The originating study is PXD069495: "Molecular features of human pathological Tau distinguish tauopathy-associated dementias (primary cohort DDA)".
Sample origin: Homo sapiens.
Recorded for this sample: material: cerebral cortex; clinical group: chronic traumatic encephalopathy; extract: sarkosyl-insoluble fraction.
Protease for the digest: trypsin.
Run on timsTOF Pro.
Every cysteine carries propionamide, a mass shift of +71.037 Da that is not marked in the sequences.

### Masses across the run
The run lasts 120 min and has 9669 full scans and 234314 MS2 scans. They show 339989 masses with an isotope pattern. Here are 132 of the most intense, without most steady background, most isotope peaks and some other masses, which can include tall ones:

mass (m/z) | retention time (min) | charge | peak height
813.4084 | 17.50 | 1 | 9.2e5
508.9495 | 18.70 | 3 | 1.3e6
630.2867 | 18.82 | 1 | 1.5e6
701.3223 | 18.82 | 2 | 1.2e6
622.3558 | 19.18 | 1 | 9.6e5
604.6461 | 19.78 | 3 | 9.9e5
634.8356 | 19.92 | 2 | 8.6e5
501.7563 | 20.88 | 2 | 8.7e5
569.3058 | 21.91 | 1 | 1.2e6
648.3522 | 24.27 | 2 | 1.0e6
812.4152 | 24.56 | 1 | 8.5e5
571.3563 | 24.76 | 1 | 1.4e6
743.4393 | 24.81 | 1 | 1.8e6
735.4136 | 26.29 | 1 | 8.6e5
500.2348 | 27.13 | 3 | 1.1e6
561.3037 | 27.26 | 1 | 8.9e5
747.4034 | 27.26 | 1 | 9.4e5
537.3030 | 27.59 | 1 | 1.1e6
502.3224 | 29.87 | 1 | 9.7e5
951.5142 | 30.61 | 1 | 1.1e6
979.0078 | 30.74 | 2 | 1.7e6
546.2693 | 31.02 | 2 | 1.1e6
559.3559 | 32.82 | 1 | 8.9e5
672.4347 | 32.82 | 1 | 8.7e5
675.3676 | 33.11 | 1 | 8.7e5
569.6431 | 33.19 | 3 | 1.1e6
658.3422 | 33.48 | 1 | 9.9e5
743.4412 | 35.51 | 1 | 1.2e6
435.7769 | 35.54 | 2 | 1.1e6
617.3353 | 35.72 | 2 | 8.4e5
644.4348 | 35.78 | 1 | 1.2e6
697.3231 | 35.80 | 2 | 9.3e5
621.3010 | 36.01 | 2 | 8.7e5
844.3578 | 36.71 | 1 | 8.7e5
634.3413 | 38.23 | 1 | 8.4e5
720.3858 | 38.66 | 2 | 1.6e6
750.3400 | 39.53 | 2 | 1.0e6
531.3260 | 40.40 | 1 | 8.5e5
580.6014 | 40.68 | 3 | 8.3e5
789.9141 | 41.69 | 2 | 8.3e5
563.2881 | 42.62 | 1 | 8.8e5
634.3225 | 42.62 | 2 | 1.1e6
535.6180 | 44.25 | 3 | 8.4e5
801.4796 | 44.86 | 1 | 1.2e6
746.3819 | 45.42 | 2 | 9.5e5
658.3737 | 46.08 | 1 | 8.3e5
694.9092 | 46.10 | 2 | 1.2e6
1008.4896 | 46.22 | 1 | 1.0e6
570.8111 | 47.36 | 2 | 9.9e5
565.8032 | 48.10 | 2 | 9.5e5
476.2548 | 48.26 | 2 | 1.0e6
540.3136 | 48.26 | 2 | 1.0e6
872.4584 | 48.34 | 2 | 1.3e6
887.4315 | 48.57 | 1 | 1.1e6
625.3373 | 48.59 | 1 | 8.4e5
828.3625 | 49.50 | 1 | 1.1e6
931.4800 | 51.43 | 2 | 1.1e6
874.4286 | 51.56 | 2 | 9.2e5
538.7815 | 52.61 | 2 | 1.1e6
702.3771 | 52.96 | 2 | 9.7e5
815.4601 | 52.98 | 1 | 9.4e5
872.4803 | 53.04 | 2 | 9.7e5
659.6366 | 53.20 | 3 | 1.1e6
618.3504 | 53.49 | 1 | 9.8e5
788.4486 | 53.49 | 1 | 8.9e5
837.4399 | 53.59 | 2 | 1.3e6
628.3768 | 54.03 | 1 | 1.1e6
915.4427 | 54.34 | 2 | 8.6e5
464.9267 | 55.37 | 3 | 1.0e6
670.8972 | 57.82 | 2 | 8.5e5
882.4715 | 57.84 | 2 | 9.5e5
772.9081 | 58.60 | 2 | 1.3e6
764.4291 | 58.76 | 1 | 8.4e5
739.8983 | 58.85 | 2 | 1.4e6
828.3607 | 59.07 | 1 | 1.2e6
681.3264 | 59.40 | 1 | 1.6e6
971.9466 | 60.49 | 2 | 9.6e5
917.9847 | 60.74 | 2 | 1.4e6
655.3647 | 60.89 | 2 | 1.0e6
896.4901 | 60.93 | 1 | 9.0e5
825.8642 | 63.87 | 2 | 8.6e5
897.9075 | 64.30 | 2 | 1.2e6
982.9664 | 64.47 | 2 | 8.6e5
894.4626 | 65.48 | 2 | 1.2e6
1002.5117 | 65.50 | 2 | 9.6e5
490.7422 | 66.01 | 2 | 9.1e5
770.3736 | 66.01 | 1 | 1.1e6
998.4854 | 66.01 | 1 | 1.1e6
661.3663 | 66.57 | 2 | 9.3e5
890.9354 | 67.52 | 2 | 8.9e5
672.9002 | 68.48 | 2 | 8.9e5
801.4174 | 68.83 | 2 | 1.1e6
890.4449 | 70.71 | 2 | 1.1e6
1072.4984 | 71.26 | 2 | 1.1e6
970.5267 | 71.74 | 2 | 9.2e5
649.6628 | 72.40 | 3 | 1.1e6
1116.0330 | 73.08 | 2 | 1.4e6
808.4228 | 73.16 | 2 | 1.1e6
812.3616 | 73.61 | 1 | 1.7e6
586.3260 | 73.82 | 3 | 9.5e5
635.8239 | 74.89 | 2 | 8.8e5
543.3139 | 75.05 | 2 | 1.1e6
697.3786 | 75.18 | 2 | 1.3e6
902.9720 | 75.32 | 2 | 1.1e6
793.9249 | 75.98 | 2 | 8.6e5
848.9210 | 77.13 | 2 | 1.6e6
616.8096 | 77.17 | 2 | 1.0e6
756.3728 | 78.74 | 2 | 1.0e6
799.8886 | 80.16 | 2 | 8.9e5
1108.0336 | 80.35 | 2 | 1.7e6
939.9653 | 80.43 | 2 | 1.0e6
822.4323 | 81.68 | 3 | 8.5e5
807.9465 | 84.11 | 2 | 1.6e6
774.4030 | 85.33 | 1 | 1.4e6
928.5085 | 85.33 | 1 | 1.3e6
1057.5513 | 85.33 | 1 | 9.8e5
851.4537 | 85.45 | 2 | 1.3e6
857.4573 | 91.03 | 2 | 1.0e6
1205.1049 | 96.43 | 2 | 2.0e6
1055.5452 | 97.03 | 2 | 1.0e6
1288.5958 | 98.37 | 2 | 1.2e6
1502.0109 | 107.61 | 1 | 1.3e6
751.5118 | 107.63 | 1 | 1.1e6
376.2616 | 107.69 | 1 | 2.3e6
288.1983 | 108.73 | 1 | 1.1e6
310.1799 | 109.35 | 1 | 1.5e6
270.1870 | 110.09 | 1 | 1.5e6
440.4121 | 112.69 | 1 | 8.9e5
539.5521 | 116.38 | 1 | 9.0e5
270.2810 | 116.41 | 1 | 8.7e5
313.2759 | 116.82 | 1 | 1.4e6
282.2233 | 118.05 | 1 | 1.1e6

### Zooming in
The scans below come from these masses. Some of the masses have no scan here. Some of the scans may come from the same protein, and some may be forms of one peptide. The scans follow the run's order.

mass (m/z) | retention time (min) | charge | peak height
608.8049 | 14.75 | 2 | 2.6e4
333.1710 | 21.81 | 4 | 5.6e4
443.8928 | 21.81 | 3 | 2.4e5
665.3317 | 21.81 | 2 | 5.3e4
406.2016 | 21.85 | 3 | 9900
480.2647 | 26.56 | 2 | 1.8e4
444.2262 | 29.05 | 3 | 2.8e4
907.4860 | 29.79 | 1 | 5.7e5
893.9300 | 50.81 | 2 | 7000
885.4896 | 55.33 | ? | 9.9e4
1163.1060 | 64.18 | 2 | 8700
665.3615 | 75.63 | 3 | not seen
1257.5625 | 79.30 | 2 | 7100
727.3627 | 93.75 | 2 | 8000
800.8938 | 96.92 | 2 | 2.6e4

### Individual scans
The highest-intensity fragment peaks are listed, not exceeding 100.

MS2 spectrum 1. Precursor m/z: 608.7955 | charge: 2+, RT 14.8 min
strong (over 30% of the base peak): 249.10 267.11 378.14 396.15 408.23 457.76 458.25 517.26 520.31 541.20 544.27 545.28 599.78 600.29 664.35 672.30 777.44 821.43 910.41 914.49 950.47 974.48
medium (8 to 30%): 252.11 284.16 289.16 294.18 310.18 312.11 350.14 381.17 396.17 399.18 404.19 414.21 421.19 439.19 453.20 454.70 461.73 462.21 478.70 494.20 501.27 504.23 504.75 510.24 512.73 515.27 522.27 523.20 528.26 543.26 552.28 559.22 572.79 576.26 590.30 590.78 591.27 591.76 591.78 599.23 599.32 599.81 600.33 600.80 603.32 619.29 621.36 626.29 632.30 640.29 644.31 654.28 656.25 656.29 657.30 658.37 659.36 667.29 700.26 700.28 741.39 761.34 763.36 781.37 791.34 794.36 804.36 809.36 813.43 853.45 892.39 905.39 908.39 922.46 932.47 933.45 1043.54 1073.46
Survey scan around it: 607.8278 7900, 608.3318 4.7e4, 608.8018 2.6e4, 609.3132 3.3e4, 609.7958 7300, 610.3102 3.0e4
ID: EHEYIHNFK - 99%
Source protein: Microtubule-associated protein RP/EB family member 2 (MAPRE2, Q15555) (or a close relative)
Fragment matches: y2 294.18, y3 408.23, y4 545.28, y5 658.37, y6 821.43, y7 950.47, y8(2+) 544.27, b2 267.11, b3 396.15, b4 559.22, b5 672.30, b6 809.36, b7(2+) 462.21, y4-NH3 528.26, y7-H2O 932.47, y7-NH3 933.45, b2-H2O 249.10, b3-H2O 378.14, b4-H2O 541.20, b5-H2O 654.28, b6-H2O 791.34, b6-H2O(2+) 396.17, b7-H2O 905.39, b7-H2O(2+) 453.20, a5 644.31, a6 781.37, parent-H2O(2+) 599.78, parent-NH3(2+) 600.29, int HN 252.11, int HNF 399.18, int HEYI 543.26

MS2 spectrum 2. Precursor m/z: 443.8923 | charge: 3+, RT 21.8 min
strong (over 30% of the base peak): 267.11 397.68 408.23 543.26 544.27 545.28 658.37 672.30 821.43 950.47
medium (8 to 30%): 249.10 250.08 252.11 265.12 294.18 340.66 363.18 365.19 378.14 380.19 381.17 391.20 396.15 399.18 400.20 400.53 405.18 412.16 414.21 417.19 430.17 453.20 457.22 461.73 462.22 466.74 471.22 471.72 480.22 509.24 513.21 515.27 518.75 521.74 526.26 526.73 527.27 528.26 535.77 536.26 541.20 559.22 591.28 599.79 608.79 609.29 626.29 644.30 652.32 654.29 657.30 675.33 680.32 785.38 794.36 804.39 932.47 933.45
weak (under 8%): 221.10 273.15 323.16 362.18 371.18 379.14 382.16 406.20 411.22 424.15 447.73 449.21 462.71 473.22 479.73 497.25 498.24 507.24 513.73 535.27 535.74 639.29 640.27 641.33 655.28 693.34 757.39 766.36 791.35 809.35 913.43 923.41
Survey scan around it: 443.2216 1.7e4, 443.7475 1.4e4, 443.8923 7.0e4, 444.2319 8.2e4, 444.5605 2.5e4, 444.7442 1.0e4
Relative to scan 1, the neutral mass is about 113.08 Da heavier. Recurring here: scan 1's y2, y3, y4, y5, y6, y7 and y8(2+). Moved by the same mass, divided by the ion's charge: that scan's b2 to 380.19 (b3 here), b3 to 509.24 (b4 here), b4 to 672.30 (b5 here), b5 to 785.38 (b6 here), b7(2+) to 518.75 (b8(2+) here).
ID: LEHEYIHNFK - 99%
Source protein: Microtubule-associated protein RP/EB family member 2 (MAPRE2, Q15555) (or a close relative)
Fragment matches: y2 294.18, y3 408.23, y4 545.28, y4(2+) 273.15, y5 658.37, y6 821.43, y6(2+) 411.22, y7 950.47, y8(2+) 544.27, y8(3+) 363.18, y9(2+) 608.79, y9(3+) 406.20, b3 380.19, b4 509.24, b5 672.30, b6 785.38, b7(2+) 461.73, b8(2+) 518.75, y3-NH3 391.20, y4-H2O 527.27, y4-NH3 528.26, y7-H2O 932.47, y7-NH3 933.45, y7-H2O(2+) 466.74, y8-H2O(2+) 535.27, y9-H2O(2+) 599.79, b3-H2O 362.18, b5-H2O 654.29, a5 644.30, a6 757.39, int EH-H2O 249.10, int HN 252.11, int EH 267.11, int IHN 365.19, int EHE-H2O 378.14, int EHE 396.15, int HNF 399.18, int HEY-H2O 412.16, int YIH 414.21, int HEY 430.17, int HEYI 543.26, int EHEY 559.22, y9(2+)+i 609.29

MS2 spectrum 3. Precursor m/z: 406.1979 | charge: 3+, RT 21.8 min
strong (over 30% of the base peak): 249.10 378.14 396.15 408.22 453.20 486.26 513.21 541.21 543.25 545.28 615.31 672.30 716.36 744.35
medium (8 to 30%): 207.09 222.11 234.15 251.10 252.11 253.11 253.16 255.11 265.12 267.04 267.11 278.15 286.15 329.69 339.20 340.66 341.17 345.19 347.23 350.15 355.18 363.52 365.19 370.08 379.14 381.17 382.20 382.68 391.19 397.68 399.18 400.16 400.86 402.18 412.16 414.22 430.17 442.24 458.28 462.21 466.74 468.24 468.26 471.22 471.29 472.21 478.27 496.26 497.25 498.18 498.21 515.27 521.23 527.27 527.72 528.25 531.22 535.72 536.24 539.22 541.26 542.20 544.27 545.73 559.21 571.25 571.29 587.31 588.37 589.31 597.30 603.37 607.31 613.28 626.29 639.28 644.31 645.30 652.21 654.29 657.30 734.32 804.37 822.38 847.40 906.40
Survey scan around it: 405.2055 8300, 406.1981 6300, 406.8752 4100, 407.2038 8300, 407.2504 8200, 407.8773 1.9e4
The same neutral mass as scan 1, in a different charge state, but 7 min later. Recurring here: scan 1's b2, b3, b4, b5, b7(2+), y3, y4 and y8(2+).
ID: EHEYIHNFK - 99%
Source protein: Microtubule-associated protein RP/EB family member 2 (MAPRE2, Q15555) (or a close relative)
Fragment matches: y3 408.22, y4 545.28, y5(2+) 329.69, y8(2+) 544.27, b2 267.11, b3 396.15, b4 559.21, b5 672.30, b7(2+) 462.21, y3-NH3 391.19, y4-H2O 527.27, y4-NH3 528.25, y7-H2O(2+) 466.74, b2-H2O 249.10, b3-H2O 378.14, b4-H2O 541.21, b5-H2O 654.29, b7-H2O(2+) 453.20, a4 531.22, a5 644.31, int IHN 365.19, int HNF 399.18, int HEY-H2O 412.16, int YIH 414.22, int HEY 430.17, int HEYI 543.25

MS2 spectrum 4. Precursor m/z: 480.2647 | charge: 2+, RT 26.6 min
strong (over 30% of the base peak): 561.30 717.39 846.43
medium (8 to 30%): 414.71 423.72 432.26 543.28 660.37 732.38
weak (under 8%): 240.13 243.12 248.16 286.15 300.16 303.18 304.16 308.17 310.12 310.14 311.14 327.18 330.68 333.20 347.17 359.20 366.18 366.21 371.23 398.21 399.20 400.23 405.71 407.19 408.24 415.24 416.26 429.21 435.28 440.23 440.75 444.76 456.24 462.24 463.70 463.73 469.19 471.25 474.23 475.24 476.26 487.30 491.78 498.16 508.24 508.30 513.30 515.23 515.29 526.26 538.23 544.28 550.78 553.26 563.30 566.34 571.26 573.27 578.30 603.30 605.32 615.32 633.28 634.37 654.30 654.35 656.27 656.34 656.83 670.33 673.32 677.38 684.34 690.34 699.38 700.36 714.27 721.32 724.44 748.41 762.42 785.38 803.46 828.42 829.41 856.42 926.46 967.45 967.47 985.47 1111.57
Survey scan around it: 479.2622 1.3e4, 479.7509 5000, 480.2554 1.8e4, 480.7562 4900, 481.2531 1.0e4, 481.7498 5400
ID: LEGVEKER - 99%
Source protein: Microtubule-associated protein RP/EB family member 2 (MAPRE2, Q15555)
Fragment matches: y2 304.16, y3 432.26, y4 561.30, y5 660.37, y5(2+) 330.68, y6 717.39, y6(2+) 359.20, y7 846.43, y7(2+) 423.72, b3 300.16, y2-H2O 286.15, y3-NH3 415.24, y4-H2O 543.28, y4-NH3 544.28, y6-H2O 699.38, y6-NH3 700.36, y7-H2O 828.42, y7-NH3 829.41, y7-H2O(2+) 414.71, parent-H2O(2+) 471.25

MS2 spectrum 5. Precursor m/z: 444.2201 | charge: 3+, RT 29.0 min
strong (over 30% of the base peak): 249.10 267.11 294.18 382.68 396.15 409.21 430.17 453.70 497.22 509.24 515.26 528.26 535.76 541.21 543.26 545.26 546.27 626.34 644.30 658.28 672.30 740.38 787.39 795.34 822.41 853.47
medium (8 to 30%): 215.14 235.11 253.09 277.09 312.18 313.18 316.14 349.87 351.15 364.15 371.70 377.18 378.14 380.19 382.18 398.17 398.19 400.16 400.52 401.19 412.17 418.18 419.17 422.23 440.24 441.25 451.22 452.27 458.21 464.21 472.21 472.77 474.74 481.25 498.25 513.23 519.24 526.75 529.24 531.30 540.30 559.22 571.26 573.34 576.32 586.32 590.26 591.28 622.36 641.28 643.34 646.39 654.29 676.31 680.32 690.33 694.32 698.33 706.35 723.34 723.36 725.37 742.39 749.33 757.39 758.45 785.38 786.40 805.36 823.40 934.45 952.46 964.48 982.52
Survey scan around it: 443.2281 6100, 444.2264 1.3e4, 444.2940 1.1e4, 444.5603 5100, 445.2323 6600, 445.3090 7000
Compared with scan 2, the neutral mass is about 0.98 Da heavier. Recurring here: that scan's b3, b4, b5, b6 and y2. Shifted by that mass, divided by the ion's charge: scan 2's b8(2+) to 519.24, y3 to 409.21, y4 to 546.27, y6 to 822.41.
ID: LEHEYIHN(+0.98)FK - 95%
Source protein: Microtubule-associated protein RP/EB family member 2 (MAPRE2, Q15555) (or a close relative)
Fragment matches: y2 294.18, y3 409.21, y4 546.27, y6 822.41, b3 380.19, b4 509.24, b5 672.30, b6 785.38, b8(2+) 519.24, y4-H2O 528.26, y4-NH3 529.24, y8-H2O(2+) 535.76, b5-H2O 654.29, a5 644.30, a6 757.39

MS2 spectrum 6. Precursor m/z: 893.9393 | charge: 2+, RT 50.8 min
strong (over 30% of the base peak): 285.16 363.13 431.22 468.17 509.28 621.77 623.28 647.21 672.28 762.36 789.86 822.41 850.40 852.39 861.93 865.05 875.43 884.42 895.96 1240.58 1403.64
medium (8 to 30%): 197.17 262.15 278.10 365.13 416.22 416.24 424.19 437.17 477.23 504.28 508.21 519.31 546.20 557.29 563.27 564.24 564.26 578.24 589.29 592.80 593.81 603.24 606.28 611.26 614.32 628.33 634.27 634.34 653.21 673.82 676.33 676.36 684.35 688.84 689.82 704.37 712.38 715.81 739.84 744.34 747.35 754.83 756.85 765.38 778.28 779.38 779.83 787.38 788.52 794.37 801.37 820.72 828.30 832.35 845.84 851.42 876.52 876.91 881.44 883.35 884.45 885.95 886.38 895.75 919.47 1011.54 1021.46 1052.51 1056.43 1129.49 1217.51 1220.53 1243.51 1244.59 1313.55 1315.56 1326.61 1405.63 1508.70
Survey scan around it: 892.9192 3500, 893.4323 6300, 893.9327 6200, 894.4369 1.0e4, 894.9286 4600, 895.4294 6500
ID: AVNVYSTSITQETMSR - 99%
Source protein: Microtubule-associated protein RP/EB family member 2 (MAPRE2, Q15555)
Fragment matches: y2 262.15, y5 623.28, y7 852.39, y9 1052.51, y11 1240.58, y12 1403.64, b3 285.16, b8 822.41, b14-NH3 1508.70

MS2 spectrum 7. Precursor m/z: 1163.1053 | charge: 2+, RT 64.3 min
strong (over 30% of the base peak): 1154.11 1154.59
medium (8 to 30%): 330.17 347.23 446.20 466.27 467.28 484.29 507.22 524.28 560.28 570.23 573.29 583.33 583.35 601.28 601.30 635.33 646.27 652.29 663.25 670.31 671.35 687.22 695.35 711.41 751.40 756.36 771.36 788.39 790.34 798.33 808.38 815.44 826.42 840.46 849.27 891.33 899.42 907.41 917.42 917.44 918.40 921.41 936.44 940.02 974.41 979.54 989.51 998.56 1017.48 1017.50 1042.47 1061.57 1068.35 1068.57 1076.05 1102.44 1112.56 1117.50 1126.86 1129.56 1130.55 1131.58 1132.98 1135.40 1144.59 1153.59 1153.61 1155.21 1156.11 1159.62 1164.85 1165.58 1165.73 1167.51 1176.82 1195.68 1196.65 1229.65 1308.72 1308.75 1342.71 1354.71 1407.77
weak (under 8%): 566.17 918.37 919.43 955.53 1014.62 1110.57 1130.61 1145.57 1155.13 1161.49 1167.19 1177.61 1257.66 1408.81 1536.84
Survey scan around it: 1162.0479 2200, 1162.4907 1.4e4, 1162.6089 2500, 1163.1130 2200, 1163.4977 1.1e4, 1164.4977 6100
ID: SDKDLETQ(+0.98)VIQLNEQVHSLK - 50%; alternatively SDKDLETQVIQLNEQVHSLK isolated at M+1 - 45%
The extra dalton could be deamidation or an isotope peak.
Source protein: Microtubule-associated protein RP/EB family member 2 (MAPRE2, Q15555)
Fragment matches under the best match: y3 347.23, y4 484.29, y5 583.35, y6 711.41, y7 840.46, y11 1308.72, y12 1407.77, y13 1536.84, b4 446.20, b8 918.40, b9 1017.48, b10 1130.55, y4-H2O 466.27, y10-H2O 1177.61, y17-NH3(2+) 989.51, y19-H2O(2+) 1110.57, b6-H2O 670.31, b7-H2O 771.36, b10-H2O 1112.56, parent-H2O(2+) 1154.11, parent-NH3(2+) 1154.59

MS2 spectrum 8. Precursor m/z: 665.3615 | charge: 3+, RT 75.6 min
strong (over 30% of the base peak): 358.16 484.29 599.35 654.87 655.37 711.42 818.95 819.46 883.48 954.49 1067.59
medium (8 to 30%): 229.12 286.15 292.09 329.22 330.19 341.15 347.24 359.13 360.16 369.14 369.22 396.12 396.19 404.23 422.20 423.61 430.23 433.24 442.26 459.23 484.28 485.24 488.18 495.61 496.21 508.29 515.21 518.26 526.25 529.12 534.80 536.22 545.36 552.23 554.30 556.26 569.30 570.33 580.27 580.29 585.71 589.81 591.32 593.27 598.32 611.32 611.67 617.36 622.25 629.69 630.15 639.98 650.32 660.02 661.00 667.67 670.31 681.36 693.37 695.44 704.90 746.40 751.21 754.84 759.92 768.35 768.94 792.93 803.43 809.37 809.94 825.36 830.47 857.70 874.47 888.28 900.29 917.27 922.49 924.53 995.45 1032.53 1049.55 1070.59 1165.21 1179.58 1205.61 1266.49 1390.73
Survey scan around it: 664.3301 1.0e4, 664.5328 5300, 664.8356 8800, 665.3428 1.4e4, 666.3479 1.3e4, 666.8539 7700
ID: DLETQVIQLNEQVHSLK - 99%
Source protein: Microtubule-associated protein RP/EB family member 2 (MAPRE2, Q15555)
Fragment matches: y4 484.29, y6 711.42, y8 954.49, y9 1067.59, y10(2+) 598.32, y11(2+) 654.87, y14(2+) 818.95, y15(2+) 883.48, b2 229.12, b3 358.16, y3-H2O 329.22, y10-NH3(2+) 589.81, y13-NH3(2+) 759.92, y14-H2O(2+) 809.94, y15-H2O(2+) 874.47, int TQVI 442.26, int QLNE 485.24, y11(2+)+i 655.37, y14(2+)+i 819.46

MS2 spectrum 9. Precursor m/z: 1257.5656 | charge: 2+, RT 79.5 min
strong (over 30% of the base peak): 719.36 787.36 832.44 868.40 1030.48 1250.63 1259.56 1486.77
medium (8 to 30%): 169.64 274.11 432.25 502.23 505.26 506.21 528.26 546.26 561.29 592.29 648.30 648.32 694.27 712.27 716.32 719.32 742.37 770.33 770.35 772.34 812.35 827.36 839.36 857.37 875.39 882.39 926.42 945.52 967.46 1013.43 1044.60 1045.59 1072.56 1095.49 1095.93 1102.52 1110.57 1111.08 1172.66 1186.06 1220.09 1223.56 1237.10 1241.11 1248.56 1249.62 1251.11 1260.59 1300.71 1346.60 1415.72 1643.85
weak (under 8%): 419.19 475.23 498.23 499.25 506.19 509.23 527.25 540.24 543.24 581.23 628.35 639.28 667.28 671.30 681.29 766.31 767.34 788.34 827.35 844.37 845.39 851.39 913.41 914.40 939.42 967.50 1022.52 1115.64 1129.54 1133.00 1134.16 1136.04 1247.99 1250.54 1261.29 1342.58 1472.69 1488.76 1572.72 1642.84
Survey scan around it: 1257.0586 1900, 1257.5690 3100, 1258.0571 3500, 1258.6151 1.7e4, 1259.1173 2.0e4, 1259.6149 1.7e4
ID: SYSWGMAVNVYSTSITQETM(+15.99)SR - 90%
Source protein: Microtubule-associated protein RP/EB family member 2 (MAPRE2, Q15555)
Fragment matches: y5 639.28, y6 767.34, y7 868.40, y17(2+) 967.46, b5 581.23, b6 712.27, b8 882.39, b10 1095.49, b4-H2O 506.21, b6-H2O 694.27, parent-H2O(2+) 1248.56

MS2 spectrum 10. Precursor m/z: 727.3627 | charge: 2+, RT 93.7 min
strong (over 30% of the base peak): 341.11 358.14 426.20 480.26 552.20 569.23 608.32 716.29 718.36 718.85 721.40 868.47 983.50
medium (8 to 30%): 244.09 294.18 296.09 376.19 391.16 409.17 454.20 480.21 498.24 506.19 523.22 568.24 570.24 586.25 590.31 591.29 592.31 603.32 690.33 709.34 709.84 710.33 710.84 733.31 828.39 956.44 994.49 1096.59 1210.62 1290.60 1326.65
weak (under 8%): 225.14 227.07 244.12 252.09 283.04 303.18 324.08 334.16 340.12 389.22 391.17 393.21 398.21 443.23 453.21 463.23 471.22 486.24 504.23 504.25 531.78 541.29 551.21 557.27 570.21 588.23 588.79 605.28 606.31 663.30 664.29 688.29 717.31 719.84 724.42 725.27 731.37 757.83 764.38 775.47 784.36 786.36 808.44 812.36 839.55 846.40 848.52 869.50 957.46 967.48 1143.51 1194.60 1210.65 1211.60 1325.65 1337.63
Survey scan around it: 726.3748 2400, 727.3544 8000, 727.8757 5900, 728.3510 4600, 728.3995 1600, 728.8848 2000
ID: QDNLDFIQWFK - 99%
Source protein: Microtubule-associated protein RP/EB family member 2 (MAPRE2, Q15555)
Fragment matches: y2 294.18, y3 480.26, y4 608.32, y5 721.40, y6 868.47, y7 983.50, y8 1096.59, y9 1210.62, y10 1325.65, b2 244.09, b3 358.14, b4 471.22, b5 586.25, b6 733.31, b7 846.40, y3-NH3 463.23, y4-H2O 590.31, y4-NH3 591.29, b2-NH3 227.07, b3-H2O 340.12, b3-NH3 341.11, b4-H2O 453.21, b4-NH3 454.20, b5-H2O 568.24, b5-NH3 569.23, b6-NH3 716.29, b7-H2O 828.39, b8-H2O 956.44, b9-NH3 1143.51, b10-NH3 1290.60, a4 443.23, parent-H2O(2+) 718.36, parent-NH3(2+) 718.85, int FIQ 389.22, int DFIQ 504.25, y10+i 1326.65

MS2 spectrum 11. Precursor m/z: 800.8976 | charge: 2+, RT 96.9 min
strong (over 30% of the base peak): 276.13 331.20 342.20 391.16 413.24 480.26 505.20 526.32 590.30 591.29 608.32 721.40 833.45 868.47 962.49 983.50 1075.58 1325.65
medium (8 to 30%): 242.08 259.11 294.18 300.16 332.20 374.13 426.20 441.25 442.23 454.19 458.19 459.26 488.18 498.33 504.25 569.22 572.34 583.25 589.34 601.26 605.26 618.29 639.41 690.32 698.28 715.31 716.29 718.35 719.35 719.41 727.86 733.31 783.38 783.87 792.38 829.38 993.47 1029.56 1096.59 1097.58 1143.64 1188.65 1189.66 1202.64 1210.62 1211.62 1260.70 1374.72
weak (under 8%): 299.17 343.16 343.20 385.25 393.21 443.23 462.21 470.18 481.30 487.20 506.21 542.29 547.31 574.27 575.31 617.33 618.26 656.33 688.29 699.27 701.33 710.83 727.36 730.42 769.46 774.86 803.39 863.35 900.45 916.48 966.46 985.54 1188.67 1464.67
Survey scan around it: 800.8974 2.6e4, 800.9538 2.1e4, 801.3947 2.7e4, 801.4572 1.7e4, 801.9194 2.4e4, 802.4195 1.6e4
Compared with scan 10, this peptide measures about 147.07 Da heavier. Shared peaks include scan 10's y3, y4, y5, y6, y7, y8, y9 and y10. Moved by the same mass: that scan's b2 to 391.16 (b3 here), b3 to 505.20 (b4 here), b4 to 618.29 (b5 here), b5 to 733.31 (b6 here), b7 to 993.47 (b8 here).
ID: FQDNLDFIQWFK - 99%
Source protein: Microtubule-associated protein RP/EB family member 2 (MAPRE2, Q15555)
Fragment matches: y2 294.18, y3 480.26, y4 608.32, y5 721.40, y6 868.47, y7 983.50, y8 1096.59, y9 1210.62, y10 1325.65, y11(2+) 727.36, b2 276.13, b3 391.16, b4 505.20, b5 618.29, b6 733.31, b8 993.47, y4-NH3 591.29, y7-NH3 966.46, y11-H2O(2+) 718.35, b2-NH3 259.11, b3-NH3 374.13, b4-H2O 487.20, b4-NH3 488.18, b5-NH3 601.26, b6-H2O 715.31, b6-NH3 716.29, b7-NH3 863.35, parent-NH3(2+) 792.38, int DNL 343.16, int DNLD 458.19, int QWF 462.21, int DFIQ 504.25, y11(2+)+i 727.86, y9+i 1211.62
Another precursor seems to contribute: LIDALIENFLQPSK (2+), giving y3 331.20, b3 342.20, b4 413.24, y4 459.26, b5 526.32, y5 572.34, b6 639.41, y6 719.41, y7 833.45, y8 962.49, b9 1029.56, y9 1075.58, y12 1374.72

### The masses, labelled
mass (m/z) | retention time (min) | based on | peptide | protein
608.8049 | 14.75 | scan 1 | EHEYIHNFK | MAPRE2 (or a close relative)
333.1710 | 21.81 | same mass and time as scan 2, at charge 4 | LEHEYIHNFK | MAPRE2 (or a close relative)
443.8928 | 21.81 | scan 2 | LEHEYIHNFK | MAPRE2 (or a close relative)
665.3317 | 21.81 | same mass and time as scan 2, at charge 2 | LEHEYIHNFK | MAPRE2 (or a close relative)
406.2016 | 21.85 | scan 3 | EHEYIHNFK | MAPRE2 (or a close relative)
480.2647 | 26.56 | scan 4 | LEGVEKER | MAPRE2
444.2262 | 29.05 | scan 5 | LEHEYIHN(+0.98)FK | MAPRE2 (or a close relative)
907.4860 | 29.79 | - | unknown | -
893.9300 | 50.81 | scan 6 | AVNVYSTSITQETMSR | MAPRE2
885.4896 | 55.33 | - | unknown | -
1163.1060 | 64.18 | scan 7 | SDKDLETQ(+0.98)VIQLNEQVHSLK (uncertain) | MAPRE2
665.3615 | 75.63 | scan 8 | DLETQVIQLNEQVHSLK | MAPRE2
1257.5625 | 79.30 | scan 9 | SYSWGMAVNVYSTSITQETM(+15.99)SR | MAPRE2
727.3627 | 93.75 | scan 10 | QDNLDFIQWFK | MAPRE2
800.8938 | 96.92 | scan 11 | FQDNLDFIQWFK | MAPRE2

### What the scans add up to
- Scans 1, 2, 3, 4, 5, 6, 7, 8, 9, 10 and 11: 9 peptides of Microtubule-associated protein RP/EB family member 2 (MAPRE2, Q15555). These scans cover residues 39-60, 110-119, 144-155, 236-255 and 258-265 of its 327 residues. 2 of the peptides could also come from a close relative.